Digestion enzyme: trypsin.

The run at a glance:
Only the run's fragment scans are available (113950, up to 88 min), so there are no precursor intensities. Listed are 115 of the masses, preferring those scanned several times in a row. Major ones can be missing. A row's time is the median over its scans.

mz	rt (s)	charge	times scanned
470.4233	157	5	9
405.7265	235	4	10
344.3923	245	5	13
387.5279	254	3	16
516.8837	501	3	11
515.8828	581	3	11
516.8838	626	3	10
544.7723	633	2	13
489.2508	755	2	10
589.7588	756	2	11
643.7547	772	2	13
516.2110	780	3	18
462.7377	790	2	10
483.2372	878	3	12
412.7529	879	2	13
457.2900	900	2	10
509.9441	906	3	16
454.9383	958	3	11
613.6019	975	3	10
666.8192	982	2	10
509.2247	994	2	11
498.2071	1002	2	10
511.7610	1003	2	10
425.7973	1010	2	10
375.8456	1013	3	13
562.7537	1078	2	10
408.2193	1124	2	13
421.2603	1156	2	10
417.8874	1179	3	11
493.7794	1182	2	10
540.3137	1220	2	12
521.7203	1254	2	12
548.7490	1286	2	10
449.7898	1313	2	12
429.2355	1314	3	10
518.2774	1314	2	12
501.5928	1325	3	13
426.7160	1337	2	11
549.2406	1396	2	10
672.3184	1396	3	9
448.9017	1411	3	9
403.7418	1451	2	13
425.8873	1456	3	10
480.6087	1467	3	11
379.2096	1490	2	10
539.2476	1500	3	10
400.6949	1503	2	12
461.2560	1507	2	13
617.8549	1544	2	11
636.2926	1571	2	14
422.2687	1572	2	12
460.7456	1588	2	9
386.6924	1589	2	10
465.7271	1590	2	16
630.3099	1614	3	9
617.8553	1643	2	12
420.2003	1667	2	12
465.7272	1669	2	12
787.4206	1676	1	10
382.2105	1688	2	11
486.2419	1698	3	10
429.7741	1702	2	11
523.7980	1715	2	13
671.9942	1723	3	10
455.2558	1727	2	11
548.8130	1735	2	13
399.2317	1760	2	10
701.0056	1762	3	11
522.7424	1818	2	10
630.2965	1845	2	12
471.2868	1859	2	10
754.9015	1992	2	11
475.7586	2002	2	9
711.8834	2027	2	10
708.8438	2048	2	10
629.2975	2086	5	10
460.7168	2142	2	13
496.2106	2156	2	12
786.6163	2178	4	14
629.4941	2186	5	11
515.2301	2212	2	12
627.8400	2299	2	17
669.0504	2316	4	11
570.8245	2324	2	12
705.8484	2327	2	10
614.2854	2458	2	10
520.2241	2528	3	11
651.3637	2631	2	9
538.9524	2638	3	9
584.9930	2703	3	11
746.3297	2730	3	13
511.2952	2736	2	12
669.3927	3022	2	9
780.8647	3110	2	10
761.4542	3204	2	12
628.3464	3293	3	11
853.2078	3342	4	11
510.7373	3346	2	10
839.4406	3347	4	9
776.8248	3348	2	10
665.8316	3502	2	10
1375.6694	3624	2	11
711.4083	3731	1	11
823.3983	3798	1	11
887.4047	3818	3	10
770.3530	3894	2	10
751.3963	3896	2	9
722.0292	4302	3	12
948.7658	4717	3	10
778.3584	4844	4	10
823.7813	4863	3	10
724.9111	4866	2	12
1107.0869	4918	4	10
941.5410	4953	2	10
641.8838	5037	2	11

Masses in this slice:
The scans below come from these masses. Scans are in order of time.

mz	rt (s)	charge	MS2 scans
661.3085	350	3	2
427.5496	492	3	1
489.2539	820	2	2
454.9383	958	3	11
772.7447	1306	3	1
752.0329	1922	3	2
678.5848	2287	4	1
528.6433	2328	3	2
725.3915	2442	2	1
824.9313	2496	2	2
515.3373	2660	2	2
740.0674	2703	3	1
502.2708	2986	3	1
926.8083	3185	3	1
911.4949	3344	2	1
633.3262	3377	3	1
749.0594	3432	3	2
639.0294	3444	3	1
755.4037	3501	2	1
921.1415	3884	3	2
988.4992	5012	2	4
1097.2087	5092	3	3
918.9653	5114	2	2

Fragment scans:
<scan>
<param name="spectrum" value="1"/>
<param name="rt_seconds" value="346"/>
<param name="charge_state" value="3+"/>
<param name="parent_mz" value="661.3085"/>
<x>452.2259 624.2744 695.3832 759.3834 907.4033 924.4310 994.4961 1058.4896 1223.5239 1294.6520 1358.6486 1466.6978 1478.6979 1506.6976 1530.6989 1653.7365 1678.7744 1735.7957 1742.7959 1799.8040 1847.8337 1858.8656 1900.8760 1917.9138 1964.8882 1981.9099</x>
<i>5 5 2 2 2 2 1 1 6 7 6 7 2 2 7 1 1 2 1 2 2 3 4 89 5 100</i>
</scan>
Putative peptide: unidentified

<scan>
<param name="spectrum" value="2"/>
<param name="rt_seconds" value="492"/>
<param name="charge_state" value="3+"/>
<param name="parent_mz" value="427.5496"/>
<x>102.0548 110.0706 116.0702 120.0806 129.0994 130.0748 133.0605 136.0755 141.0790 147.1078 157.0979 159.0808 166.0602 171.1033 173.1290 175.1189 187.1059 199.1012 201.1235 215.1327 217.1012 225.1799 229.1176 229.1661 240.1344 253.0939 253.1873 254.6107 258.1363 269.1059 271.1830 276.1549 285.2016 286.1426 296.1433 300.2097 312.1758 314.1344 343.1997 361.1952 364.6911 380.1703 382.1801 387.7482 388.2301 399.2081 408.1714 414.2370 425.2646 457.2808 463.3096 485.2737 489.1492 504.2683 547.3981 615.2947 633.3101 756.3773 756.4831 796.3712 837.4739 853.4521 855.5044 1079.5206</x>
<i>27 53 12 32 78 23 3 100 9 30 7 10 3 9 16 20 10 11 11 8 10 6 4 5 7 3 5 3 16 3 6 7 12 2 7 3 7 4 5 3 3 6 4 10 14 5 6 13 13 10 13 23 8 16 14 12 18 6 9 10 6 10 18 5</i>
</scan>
Putative peptide: KVDAAYEDLEK [secure, 99%]
Fragment assignments:
immonium E 102.0548
immonium Y 136.0755
y2 276.1549
internal VDA 286.1426
b3 343.1997
b4 414.2370
a5 457.2808
b5 485.2737
y4 504.2683
y5-H2O 615.2947
y5 633.3101
y6 796.3712

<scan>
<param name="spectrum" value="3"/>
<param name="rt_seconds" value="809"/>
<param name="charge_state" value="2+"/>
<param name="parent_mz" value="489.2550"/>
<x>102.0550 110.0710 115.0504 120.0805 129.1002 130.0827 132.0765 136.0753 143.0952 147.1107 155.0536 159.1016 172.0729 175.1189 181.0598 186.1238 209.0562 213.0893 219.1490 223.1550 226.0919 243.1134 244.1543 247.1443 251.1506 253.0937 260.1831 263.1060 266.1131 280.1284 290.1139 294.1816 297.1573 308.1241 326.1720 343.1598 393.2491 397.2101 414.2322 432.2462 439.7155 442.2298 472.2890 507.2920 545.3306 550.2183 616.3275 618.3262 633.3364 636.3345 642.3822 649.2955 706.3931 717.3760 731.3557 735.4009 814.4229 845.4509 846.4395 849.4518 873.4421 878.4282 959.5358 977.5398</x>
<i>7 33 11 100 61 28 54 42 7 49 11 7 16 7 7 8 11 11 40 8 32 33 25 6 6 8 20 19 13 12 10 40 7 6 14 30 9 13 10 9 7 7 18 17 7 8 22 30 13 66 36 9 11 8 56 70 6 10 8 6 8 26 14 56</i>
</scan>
Putative peptide: NQVENVFK [secure, 99%]
Fragment assignments:
immonium E 102.0550
immonium F 120.0805
y1 147.1107
b2 243.1134
y2 294.1816
internal VEN 343.1598
y3 393.2491
internal VENV 442.2298
y4 507.2920
y5-H2O 618.3262
y5 636.3345
y6 735.4009
y7-H2O 845.4509
y7-NH3 846.4395

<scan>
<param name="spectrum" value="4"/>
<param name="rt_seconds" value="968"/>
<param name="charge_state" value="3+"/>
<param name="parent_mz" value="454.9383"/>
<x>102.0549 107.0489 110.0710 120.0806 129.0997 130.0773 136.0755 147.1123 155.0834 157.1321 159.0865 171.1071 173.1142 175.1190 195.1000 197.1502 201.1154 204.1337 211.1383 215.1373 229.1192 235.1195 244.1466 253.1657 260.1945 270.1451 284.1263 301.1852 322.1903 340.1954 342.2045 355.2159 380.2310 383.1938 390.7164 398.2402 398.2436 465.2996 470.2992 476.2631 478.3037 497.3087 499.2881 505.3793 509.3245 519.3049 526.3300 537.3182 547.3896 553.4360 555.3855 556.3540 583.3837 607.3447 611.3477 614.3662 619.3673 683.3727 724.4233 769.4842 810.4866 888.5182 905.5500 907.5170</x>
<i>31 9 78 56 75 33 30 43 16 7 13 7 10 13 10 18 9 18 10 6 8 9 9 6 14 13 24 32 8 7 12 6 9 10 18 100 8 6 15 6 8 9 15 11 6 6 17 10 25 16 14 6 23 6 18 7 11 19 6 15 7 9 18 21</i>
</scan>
Putative peptide: KIVEIPGEVPPGK [secure, 99%]
Fragment assignments:
immonium E 102.0549
y1 147.1123
y2 204.1337
internal PGE 284.1263
y3 301.1852
internal IVE 342.2045
y4-H2O 380.2310
internal PGEV 383.1938
y8++ 390.7164
y4 398.2402
b4 470.2992
y5 497.3087
a5 555.3855
b5 583.3837
y7 683.3727

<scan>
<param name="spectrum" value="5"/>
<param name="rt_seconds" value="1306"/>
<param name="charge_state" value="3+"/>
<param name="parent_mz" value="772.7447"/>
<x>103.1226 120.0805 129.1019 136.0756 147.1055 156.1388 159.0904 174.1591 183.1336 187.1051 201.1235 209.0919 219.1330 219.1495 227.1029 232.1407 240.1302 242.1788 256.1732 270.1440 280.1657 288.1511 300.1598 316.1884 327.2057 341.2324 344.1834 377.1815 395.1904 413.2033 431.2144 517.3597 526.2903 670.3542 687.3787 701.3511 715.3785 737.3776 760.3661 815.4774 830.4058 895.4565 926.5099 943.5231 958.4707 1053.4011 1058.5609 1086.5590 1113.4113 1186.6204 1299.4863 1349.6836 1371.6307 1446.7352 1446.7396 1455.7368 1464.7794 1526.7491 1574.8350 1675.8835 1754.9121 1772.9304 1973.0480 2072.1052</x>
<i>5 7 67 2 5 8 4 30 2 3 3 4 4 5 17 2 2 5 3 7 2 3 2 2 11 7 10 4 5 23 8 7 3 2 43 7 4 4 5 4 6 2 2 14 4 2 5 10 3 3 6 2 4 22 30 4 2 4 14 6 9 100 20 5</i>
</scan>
Putative peptide: (+42.01)-TTVSIPTKPYQDQKPGTSGLR [secure, 99%]
Fragment assignments:
immonium Y 136.0756
internal TV 201.1235
b2-H2O 227.1029
a3 316.1884
internal PTK 327.2057
b3 344.1834
b4-H2O 413.2033
b4 431.2144
b5-H2O 526.2903
y7-NH3 670.3542
y7 687.3787
internal PTKPYQ 715.3785
internal PYQDQK 760.3661
y8 815.4774
y9-NH3 926.5099
y10 1058.5609
y11 1186.6204
y12 1349.6836
y13 1446.7352
y14 1574.8350
y15 1675.8835
y16-H2O 1754.9121
y16 1772.9304
y18 1973.0480
y19 2072.1052

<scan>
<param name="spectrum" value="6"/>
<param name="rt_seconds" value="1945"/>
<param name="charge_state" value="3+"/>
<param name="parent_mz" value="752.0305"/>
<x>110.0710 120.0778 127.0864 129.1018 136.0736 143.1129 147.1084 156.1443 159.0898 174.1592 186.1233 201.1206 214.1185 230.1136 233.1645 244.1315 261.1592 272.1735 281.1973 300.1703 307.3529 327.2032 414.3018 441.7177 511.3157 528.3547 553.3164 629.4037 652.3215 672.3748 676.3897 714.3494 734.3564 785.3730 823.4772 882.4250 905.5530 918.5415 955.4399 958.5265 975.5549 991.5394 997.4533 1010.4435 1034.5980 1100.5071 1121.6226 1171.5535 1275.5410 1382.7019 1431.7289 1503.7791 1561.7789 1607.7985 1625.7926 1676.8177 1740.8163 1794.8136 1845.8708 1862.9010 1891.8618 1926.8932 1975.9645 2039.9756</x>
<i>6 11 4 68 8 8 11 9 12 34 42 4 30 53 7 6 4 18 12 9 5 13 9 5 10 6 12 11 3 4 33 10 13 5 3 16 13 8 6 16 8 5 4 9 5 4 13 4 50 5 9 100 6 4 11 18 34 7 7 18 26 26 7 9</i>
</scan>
Putative peptide: IFTPPLNETQDDPAAMEHAR via the M+1 peak [favoured, 80%] or anything else [outside chance, 20%]
Fragment assignments:
immonium H 110.0710
a2 233.1645
b2 261.1592
y8++ 441.7177
y7 785.3730
y8 882.4250
y9 997.4533
y16 1794.8136
y17 1891.8618

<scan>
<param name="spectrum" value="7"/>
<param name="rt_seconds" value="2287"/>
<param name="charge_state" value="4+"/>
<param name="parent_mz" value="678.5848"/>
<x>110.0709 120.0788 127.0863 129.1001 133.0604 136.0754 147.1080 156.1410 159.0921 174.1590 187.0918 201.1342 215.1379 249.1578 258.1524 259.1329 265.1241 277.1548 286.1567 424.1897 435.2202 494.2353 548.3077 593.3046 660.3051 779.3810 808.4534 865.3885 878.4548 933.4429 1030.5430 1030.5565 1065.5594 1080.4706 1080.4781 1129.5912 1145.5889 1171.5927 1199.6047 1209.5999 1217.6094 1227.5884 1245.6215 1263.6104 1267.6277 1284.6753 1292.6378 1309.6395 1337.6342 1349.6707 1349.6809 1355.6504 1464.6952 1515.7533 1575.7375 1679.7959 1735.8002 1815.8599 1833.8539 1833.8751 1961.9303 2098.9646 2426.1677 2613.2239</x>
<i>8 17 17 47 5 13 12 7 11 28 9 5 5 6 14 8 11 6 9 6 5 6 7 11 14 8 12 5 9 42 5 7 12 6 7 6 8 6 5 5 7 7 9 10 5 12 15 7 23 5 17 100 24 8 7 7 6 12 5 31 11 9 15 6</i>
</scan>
Putative peptide: VWVDLHGAPGSQN(+0.98)GFDNSGLRDQIK [probable, 90%]
Fragment assignments:
immonium H 110.0709
immonium F 120.0788
immonium W 159.0921
b2 286.1567
b8 878.4548
y9 1030.5565
y10 1145.5889
y11 1292.6378
y12 1349.6809
y13 1464.6952
y14-NH3 1575.7375
y15 1679.7959
y17-H2O 1815.8599
y17 1833.8751
y19 1961.9303
y20 2098.9646
y23 2426.1677

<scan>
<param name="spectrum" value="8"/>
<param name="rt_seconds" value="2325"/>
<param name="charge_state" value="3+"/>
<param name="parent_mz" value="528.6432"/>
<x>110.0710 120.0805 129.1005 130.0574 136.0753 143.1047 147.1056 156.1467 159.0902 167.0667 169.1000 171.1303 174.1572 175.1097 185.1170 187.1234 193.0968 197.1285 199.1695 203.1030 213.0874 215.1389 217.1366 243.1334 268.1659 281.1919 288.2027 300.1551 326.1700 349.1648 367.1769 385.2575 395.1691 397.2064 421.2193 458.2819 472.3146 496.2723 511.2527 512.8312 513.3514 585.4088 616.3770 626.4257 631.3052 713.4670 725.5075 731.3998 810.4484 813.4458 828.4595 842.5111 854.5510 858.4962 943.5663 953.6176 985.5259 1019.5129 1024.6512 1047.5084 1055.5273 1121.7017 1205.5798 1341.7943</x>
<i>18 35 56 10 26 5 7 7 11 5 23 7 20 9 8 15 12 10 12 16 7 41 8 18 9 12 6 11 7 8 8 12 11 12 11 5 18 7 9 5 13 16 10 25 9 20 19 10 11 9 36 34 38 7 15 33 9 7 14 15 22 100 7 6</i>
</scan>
Putative peptide: LEGYPAVEVIKPLR [secure, 99%]
Fragment assignments:
immonium Y 136.0753
a2 215.1389
b2 243.1334
internal PAV 268.1659
y2 288.2027
b3 300.1551
y3 385.2575
internal PAVE 397.2064
y9++ 512.8312
y4 513.3514
y5 626.4257
b6 631.3052
y6 725.5075
y7 854.5510
y8 953.6176
y9 1024.6512
y10 1121.7017
y12 1341.7943

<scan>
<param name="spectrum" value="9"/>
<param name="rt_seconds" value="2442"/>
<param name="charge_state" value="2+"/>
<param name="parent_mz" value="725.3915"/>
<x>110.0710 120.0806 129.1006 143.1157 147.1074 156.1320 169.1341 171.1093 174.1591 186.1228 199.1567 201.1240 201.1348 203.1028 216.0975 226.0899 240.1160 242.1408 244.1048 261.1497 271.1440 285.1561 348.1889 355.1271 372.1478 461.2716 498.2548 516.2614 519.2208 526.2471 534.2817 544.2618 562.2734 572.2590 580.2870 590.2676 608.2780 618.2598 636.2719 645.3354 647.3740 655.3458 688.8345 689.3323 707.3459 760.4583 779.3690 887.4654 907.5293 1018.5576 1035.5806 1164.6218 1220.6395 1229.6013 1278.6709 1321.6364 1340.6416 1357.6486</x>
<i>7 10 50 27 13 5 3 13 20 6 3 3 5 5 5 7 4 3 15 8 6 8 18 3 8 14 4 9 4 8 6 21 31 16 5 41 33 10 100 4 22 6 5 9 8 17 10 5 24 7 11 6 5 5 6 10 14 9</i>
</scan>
Putative peptide: AVNEQFISVISNK via the M+1 peak [secure, 99%]
Fragment assignments:
immonium F 120.0806
a2 143.1157
b3 285.1561
y3 348.1889
y4 461.2716
internal NEQF 519.2208
y6 647.3740
b6 689.3323
y7 760.4583
y8 907.5293
y9-NH3 1018.5576
y9 1035.5806
y10 1164.6218
y11 1278.6709

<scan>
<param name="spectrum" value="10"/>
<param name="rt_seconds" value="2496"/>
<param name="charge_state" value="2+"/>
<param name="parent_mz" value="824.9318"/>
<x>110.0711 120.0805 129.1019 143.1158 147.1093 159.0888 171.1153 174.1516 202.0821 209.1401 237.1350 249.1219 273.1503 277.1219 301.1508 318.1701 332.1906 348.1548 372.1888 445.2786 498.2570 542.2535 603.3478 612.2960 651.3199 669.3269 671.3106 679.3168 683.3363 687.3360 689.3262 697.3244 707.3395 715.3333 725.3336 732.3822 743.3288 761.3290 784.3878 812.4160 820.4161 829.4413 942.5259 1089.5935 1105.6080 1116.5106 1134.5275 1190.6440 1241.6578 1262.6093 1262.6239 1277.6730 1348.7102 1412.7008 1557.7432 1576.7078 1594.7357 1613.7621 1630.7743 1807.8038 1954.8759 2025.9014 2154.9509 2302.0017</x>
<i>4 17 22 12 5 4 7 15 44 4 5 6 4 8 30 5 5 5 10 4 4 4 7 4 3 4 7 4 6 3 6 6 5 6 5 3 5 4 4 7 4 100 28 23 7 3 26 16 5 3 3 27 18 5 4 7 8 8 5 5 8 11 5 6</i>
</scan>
Putative peptide: SNVASTFIPESALNAK [secure, 99%]
Fragment assignments:
immonium F 120.0805
y1-H2O 129.1019
b2 202.0821
internal TF 249.1219
b3 301.1508
y3 332.1906
b4 372.1888
y4 445.2786
internal PESAL 498.2570
b6-H2O 542.2535
y6 603.3478
internal PESALN 612.2960
b7-H2O 689.3262
b7 707.3395
y7 732.3822
y8-NH3 812.4160
b8 820.4161
y8 829.4413
y9 942.5259
y10 1089.5935
b11-NH3 1116.5106
y11 1190.6440
y12 1277.6730
y13 1348.7102

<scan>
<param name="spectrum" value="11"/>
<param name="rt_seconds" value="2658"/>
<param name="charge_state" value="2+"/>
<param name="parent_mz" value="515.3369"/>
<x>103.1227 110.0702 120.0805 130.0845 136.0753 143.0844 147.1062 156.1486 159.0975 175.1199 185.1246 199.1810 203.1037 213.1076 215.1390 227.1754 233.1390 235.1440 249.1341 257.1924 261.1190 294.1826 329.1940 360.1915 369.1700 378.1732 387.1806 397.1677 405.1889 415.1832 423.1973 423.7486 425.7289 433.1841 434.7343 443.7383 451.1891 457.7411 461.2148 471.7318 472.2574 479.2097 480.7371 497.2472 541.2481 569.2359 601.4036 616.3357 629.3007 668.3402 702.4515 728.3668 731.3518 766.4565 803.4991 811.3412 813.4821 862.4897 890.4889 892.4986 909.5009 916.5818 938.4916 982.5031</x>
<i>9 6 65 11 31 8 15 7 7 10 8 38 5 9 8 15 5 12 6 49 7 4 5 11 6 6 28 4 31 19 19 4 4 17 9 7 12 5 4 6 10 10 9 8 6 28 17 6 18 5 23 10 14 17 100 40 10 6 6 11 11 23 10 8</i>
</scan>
Putative peptide: ILTTSLLIR [probable, 90%]
Fragment assignments:
y1 175.1199
a2 199.1810
b2 227.1754
y5 601.4036
y6 702.4515
y7 803.4991
y8 916.5818

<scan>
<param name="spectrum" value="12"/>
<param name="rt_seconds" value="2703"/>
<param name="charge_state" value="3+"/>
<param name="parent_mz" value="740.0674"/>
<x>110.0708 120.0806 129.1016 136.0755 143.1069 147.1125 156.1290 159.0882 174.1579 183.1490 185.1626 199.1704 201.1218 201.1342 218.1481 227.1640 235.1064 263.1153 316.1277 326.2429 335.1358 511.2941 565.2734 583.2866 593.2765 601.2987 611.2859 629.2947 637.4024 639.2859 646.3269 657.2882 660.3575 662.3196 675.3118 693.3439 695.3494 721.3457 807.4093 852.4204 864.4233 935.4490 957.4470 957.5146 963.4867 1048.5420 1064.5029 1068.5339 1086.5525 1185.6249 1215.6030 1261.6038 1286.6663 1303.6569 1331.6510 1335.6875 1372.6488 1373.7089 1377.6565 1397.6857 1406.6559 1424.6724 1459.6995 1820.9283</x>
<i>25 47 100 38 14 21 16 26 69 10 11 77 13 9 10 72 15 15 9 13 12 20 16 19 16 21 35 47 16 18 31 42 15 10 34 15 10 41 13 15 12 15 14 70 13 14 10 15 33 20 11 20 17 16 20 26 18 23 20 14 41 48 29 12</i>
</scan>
Putative peptide: LLVAYGNLSTVEPTLHQYAK via the M+1 peak [probable, 90%] or LLVAYGN(+0.98)LSTVEPTLHQYAK [outside chance, 10%]
Deamidation and a 13C precursor both add about 1 Da.
Fragment assignments (top candidate):
immonium H 110.0708
y1-H2O 129.1016
immonium Y 136.0755
y1 147.1125
y2-NH3 201.1218
y2 218.1481
b3 326.2429
internal YGN 335.1358
y5-NH3 629.2947
y5 646.3269
y8 957.5146
y9-H2O 1068.5339
y9 1086.5525
y10 1185.6249
y11 1286.6663
y12 1373.7089
y16 1820.9283

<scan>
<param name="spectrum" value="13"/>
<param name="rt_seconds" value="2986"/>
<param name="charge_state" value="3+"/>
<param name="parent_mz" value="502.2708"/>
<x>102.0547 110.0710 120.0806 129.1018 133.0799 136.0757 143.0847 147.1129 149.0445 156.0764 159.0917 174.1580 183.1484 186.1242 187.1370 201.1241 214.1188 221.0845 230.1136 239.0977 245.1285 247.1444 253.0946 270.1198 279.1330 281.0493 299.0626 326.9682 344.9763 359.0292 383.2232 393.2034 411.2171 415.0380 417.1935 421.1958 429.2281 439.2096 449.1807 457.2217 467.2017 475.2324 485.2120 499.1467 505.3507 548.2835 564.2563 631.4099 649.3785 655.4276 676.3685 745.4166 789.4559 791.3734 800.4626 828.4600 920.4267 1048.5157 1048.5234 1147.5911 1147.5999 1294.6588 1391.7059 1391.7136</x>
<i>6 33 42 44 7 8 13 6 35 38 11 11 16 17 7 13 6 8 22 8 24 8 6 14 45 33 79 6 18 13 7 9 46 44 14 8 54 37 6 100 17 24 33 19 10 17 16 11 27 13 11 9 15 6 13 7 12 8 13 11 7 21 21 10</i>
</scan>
Putative peptide: IPFVKENLFFNH [secure, 99%]
Fragment assignments:
immonium E 102.0547
immonium H 110.0710
immonium F 120.0806
y1 156.0764
a2 183.1484
y2-NH3 253.0946
y2 270.1198
y3 417.1935
y4 564.2563
a7 800.4626
b7 828.4600
y7 920.4267
y8 1048.5234
y9 1147.5911
y10 1294.6588
y11 1391.7136

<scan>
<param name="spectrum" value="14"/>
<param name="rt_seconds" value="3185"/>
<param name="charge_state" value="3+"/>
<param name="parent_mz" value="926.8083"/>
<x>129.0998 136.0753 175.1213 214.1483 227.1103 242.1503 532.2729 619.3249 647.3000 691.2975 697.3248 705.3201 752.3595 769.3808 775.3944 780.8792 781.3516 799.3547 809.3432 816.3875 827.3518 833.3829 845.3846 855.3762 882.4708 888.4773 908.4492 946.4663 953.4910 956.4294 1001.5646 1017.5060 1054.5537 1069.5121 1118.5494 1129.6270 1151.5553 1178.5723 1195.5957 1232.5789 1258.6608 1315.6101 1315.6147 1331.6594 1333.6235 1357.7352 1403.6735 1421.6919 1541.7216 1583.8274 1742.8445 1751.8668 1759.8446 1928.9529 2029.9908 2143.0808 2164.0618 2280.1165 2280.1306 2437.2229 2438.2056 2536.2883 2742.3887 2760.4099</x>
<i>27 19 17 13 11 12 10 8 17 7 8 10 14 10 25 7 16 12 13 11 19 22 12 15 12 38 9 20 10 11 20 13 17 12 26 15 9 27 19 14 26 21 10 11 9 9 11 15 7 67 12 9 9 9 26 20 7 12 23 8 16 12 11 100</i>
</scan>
Putative peptide: QLVSAHLTETDPEVEQIIKDEIDR [secure, 99%]
Fragment assignments:
y1 175.1213
b2 242.1503
y4 532.2729
b6-NH3 619.3249
y5 647.3000
y6 775.3944
y7 888.4773
y8 1001.5646
y9 1129.6270
b11-NH3 1178.5723
b11 1195.5957
y10 1258.6608
y11 1357.7352
b13-H2O 1403.6735
b13 1421.6919
y13 1583.8274
b16-H2O 1759.8446
y16 1928.9529
y17 2029.9908
y18 2143.0808
y19 2280.1306
y21 2438.2056

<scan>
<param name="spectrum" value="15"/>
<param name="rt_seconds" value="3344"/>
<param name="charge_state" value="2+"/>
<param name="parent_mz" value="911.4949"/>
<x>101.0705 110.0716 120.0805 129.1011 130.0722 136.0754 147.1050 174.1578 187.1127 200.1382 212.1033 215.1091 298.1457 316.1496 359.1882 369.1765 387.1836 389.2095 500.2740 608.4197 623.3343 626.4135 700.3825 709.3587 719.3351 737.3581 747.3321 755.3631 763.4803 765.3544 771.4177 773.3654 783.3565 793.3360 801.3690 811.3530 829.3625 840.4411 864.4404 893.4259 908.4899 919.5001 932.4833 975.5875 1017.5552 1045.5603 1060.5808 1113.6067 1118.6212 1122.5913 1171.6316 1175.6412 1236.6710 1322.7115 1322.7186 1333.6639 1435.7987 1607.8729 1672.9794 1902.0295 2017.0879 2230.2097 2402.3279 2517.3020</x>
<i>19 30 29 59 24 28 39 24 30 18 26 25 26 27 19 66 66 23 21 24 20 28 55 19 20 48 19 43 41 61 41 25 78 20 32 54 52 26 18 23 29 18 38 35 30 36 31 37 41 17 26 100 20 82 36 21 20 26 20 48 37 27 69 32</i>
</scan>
Putative peptide: DVTAIFGPIHAPDVIEK [secure, 99%]
Fragment assignments:
immonium H 110.0716
immonium F 120.0805
y1-H2O 129.1011
b3-H2O 298.1457
b3 316.1496
b4-H2O 369.1765
b4 387.1836
b5 500.2740
y6 700.3825
y7 771.4177
y8 908.4899
y10 1118.6212
b11 1122.5913
y11 1175.6412
y12 1322.7115
y13 1435.7987
y15 1607.8729

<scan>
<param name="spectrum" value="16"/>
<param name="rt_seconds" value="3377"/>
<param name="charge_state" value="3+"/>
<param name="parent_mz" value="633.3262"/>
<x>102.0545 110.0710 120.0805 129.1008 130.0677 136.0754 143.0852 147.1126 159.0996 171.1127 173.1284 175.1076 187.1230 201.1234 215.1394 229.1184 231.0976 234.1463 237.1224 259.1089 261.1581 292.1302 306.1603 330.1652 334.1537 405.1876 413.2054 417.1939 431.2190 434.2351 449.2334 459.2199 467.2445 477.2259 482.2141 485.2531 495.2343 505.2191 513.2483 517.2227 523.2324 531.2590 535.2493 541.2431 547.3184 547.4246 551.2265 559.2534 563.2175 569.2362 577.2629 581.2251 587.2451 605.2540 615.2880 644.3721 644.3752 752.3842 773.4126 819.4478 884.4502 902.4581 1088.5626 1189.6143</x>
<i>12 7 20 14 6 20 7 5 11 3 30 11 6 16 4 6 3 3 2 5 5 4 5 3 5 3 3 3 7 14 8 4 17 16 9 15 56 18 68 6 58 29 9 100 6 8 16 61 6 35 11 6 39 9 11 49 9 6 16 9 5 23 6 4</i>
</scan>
Putative peptide: SIETYLTSVEEPLSATR via the M+2 peak [secure, 99%]
Fragment assignments:
immonium E 102.0545
immonium Y 136.0754
a2 173.1284
b2 201.1234
b3 330.1652
b4-H2O 413.2054
b4 431.2190
y4 434.2351
y5 547.3184
y6 644.3721
y7 773.4126
y8-H2O 884.4502
y8 902.4581
y10 1088.5626
y11 1189.6143

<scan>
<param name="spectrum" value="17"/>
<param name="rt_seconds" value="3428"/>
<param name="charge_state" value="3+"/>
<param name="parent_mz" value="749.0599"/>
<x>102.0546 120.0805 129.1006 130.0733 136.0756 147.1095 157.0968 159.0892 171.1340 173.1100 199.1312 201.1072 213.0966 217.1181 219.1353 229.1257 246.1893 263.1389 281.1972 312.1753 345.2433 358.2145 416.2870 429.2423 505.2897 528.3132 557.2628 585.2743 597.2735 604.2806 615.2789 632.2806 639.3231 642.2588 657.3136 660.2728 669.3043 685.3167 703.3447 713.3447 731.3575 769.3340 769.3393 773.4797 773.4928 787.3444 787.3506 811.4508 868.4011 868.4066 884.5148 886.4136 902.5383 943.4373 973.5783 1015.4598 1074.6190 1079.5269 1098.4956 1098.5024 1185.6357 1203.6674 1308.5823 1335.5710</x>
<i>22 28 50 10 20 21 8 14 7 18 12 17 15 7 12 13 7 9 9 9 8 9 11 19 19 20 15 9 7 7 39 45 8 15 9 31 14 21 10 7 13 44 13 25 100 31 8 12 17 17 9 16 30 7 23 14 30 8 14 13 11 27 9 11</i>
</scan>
Putative peptide: GVPATATDETVETAEPFLAVVK [probable, 90%]
Fragment assignments:
immonium E 102.0546
immonium F 120.0805
a2 129.1006
b2 157.0968
y3 345.2433
internal PFL 358.2145
y4 416.2870
b8 713.3447
y7 773.4928
y8-H2O 884.5148
y8 902.5383
b10 943.4373
y9 973.5783
y10 1074.6190
y11-H2O 1185.6357
y11 1203.6674

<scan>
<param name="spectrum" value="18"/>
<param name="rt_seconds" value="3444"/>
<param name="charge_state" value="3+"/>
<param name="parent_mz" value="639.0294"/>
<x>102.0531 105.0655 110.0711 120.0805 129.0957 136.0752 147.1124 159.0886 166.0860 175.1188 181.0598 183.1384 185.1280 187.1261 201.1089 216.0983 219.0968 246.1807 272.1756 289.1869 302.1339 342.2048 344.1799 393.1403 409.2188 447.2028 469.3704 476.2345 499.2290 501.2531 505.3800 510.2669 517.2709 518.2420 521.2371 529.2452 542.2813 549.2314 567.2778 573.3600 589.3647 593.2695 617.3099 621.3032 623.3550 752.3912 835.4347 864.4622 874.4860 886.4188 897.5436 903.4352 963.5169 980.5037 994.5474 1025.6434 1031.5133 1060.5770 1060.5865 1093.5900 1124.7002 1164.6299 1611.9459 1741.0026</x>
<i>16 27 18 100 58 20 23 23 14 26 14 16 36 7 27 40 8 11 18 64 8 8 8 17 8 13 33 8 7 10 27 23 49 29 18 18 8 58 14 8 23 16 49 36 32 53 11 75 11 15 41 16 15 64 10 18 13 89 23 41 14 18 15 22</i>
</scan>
Putative peptide: TAEIM(+15.99)NLVKPIIDNVVK via the M+2 peak [uncertain, 45%] or TAEIM(+15.99)N(+0.98)LVKPIIDNVVK via the M+1 peak [outside chance, 20%] or anything else [outside chance, 35%]
Deamidation and a 13C precursor both add about 1 Da.
Fragment assignments (top candidate):
y1 147.1124
y2 246.1807
b3 302.1339
y8 897.5436
y10 1124.7002
y14 1611.9459
y15 1741.0026

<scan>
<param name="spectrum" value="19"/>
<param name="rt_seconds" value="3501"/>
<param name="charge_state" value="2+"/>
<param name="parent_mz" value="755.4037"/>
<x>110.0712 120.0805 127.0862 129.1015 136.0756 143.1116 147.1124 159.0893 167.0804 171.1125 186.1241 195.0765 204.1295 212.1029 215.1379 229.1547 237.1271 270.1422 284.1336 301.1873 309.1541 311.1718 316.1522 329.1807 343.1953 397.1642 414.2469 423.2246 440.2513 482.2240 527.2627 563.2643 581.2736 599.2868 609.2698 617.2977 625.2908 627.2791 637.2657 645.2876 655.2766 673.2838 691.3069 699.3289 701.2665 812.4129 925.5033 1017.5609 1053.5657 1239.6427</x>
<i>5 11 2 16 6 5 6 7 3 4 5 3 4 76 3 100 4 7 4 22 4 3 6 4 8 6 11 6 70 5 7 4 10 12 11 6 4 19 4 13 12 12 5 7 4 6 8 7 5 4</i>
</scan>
Putative peptide: GIVWQLLTSSNYK via the M+1 peak [probable, 85%] or anything else [outside chance, 15%]
Fragment assignments:
y1-H2O 129.1015
immonium Y 136.0756
y1 147.1124
immonium W 159.0893
b2 171.1125
y6 699.3289
y7 812.4129
y8 925.5033
y10 1239.6427

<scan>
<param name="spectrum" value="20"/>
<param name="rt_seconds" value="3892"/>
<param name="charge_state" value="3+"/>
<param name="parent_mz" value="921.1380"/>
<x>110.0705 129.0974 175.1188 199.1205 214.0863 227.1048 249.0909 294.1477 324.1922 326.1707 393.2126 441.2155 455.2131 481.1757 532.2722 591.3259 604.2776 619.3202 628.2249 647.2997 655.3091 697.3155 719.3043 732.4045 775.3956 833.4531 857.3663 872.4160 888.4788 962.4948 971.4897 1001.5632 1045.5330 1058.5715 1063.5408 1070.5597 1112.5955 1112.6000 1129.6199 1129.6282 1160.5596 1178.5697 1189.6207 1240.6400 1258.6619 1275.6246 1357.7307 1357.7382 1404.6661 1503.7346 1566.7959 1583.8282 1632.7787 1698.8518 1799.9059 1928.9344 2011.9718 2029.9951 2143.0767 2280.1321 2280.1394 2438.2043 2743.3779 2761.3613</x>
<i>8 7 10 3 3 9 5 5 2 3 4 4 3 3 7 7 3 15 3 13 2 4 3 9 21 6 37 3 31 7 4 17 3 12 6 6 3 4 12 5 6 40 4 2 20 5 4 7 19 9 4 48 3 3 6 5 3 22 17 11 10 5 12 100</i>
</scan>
Compared with scan 14, this peptide measures about 17.01 Da lighter. Shared peaks include scan 14's y10, y11, y13, y16, y17, y18, y19 and y21. Shifted by that mass: scan 14's b11 to 1178.5697, b13 to 1404.6661.
Putative peptide: (-17.03)-QLVSAHLTETDPEVEQIIKDEIDR [secure, 99%]
Fragment assignments:
immonium H 110.0705
y1 175.1188
internal PE 227.1048
b3 324.1922
internal PEV 326.1707
b4-H2O 393.2126
internal PEVE 455.2131
y4 532.2722
a6 591.3259
b6 619.3202
y5 647.2997
b7 732.4045
y6 775.3956
b8 833.4531
b16-NH3++ 872.4160
y7 888.4788
b9 962.4948
y8 1001.5632
b10-H2O 1045.5330
b10 1063.5408
y9-NH3 1112.5955
y9 1129.6199
b11-H2O 1160.5596
b11 1178.5697
y10 1258.6619
b12 1275.6246
y11 1357.7307
b13 1404.6661
b14 1503.7346
y13-NH3 1566.7959
y13 1583.8282
b15 1632.7787
y14 1698.8518
y15 1799.9059
y16 1928.9344
y17-H2O 2011.9718
y17 2029.9951
y18 2143.0767
y19 2280.1321
y21 2438.2043

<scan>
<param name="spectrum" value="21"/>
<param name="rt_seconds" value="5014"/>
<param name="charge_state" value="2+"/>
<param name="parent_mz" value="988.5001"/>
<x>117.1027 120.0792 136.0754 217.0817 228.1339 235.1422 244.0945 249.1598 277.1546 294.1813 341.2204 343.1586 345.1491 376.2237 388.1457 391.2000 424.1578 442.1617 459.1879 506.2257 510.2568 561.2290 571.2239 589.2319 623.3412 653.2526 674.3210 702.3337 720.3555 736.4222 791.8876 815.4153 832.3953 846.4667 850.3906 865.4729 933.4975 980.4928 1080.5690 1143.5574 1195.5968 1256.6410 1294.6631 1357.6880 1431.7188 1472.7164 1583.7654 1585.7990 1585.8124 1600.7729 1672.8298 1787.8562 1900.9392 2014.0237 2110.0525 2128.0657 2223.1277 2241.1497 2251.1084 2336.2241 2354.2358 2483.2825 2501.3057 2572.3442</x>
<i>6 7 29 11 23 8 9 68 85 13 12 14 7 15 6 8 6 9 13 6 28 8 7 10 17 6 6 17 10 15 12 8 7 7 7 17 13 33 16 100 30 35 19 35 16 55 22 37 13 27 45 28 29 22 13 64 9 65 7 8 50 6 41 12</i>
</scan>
Putative peptide: IYVQDTIYDELLSEFK [secure, 99%]
Fragment assignments:
immonium F 120.0792
immonium Y 136.0754
internal VQ 228.1339
internal QD 244.0945
a2 249.1598
b2 277.1546
y2 294.1813
internal VQD 343.1586
b3 376.2237
internal YVQ 391.2000
internal YVQD 506.2257
y4 510.2568
y5 623.3412
b6 720.3555
y6 736.4222
y13-H2O++ 791.8876
y7 865.4729
y8 980.4928
y9 1143.5574
y10 1256.6410
y11 1357.6880
y12 1472.7164
y13 1600.7729
Probable second peptide in the scan: TDGNAFLINLIDSPGHVDFSSEVTAALR, 3+, precursor 987.16. Ions: b2 217.0817, b4 388.1457, y8 846.4667, y9 933.4975, y10 1080.5690, y11 1195.5968, y12 1294.6631, y13 1431.7188, y15 1585.7990, y16 1672.8298, y17 1787.8562, y18 1900.9392, y19 2014.0237, y20 2128.0657, y21 2241.1497, y22 2354.2358, y23 2501.3057, y24 2572.3442

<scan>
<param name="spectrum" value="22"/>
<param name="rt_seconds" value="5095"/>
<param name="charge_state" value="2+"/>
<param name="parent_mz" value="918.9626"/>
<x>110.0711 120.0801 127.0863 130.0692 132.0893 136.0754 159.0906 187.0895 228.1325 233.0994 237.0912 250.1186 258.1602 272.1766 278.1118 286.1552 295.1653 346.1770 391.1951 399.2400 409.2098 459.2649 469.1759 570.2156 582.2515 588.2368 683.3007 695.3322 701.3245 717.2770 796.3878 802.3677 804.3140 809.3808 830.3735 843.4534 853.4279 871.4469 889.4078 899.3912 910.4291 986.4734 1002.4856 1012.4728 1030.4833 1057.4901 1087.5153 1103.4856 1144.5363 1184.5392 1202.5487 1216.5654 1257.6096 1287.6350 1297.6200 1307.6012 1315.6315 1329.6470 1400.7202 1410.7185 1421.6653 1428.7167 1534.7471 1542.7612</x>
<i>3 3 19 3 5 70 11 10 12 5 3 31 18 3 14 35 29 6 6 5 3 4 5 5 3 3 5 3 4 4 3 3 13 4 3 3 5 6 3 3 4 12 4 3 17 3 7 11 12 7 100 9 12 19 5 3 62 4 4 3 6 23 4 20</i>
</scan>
Putative peptide: VWLSFTHDTDILNYL [probable, 85%] or VWLSFTHDTDIINYL [outside chance, 15%]
Leucine and isoleucine cannot be told apart here.
Fragment assignments (top candidate):
immonium H 110.0711
immonium F 120.0801
immonium Y 136.0754
immonium W 159.0906
internal LN 228.1325
internal NY-CO 250.1186
a2 258.1602
internal NY 278.1118
b2 286.1552
y2 295.1653
y3-H2O 391.1951
b3 399.2400
y3 409.2098
a7 843.4534
b7 871.4469
b8 986.4734
b9 1087.5153
b10-H2O 1184.5392
b10 1202.5487
a11 1287.6350
b11-H2O 1297.6200
b11 1315.6315
a12 1400.7202
b12-H2O 1410.7185
y12-NH3 1421.6653
b12 1428.7167
y13-NH3 1534.7471
b13 1542.7612

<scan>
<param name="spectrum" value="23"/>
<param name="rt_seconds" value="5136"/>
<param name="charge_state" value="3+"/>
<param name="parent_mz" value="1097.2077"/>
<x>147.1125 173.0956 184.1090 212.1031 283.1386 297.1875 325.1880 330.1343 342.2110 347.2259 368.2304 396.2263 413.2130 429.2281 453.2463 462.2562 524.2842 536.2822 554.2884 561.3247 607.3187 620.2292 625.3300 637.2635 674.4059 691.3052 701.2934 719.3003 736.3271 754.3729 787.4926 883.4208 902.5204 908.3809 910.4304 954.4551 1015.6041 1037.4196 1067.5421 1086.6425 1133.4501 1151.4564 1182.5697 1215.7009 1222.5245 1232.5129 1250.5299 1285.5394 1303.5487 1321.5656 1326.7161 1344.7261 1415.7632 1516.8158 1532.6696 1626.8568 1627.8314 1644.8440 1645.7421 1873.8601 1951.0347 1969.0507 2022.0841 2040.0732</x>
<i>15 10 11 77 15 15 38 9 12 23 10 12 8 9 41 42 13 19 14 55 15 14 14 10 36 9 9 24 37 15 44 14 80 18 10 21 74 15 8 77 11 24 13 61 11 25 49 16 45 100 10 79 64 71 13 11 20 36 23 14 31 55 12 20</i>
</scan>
Putative peptide: YGSSAGNVGDEGGVAPNIQTAEEALDLIVDSIK [secure, 99%]
Fragment assignments:
y1 147.1125
internal PN-CO 184.1090
internal PN 212.1031
internal APN 283.1386
internal PNI 325.1880
y3 347.2259
internal APNI 396.2263
internal PNIQ 453.2463
y4 462.2562
y5 561.3247
b7-NH3 620.2292
internal PNIQTA 625.3300
b7 637.2635
y6 674.4059
b8-NH3 719.3003
b8 736.3271
y7 787.4926
y8 902.5204
b10 908.3809
y9 1015.6041
b11 1037.4196
y10 1086.6425
b13-H2O 1133.4501
b13 1151.4564
b14-H2O 1232.5129
b14 1250.5299
b15-H2O 1303.5487
b15 1321.5656
y12-H2O 1326.7161
y12 1344.7261
y13 1415.7632
y14 1516.8158
b17 1532.6696
y15-H2O 1626.8568
y15-NH3 1627.8314
b18 1645.7421
y18-H2O 1951.0347
y18 1969.0507
y19-H2O 2022.0841
y19 2040.0732

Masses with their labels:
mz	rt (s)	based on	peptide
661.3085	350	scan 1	no label
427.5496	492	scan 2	KVDAAYEDLEK
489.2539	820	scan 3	NQVENVFK
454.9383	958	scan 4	KIVEIPGEVPPGK
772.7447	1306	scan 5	(+42.01)-TTVSIPTKPYQDQKPGTSGLR
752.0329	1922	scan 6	IFTPPLNETQDDPAAMEHAR via the M+1 peak (uncertain)
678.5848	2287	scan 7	VWVDLHGAPGSQN(+0.98)GFDNSGLRDQIK
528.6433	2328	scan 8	LEGYPAVEVIKPLR
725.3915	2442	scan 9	AVNEQFISVISNK via the M+1 peak
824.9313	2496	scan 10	SNVASTFIPESALNAK
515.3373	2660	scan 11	ILTTSLLIR
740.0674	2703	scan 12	LLVAYGNLSTVEPTLHQYAK via the M+1 peak
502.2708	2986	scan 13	IPFVKENLFFNH
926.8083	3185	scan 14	QLVSAHLTETDPEVEQIIKDEIDR
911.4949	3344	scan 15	DVTAIFGPIHAPDVIEK
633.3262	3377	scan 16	SIETYLTSVEEPLSATR via the M+2 peak
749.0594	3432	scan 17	GVPATATDETVETAEPFLAVVK
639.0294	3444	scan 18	TAEIM(+15.99)NLVKPIIDNVVK via the M+2 peak (only a guess)
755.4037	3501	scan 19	GIVWQLLTSSNYK via the M+1 peak
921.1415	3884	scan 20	(-17.03)-QLVSAHLTETDPEVEQIIKDEIDR
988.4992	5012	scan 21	IYVQDTIYDELLSEFK
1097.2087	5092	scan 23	YGSSAGNVGDEGGVAPNIQTAEEALDLIVDSIK
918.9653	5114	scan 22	VWLSFTHDTDILNYL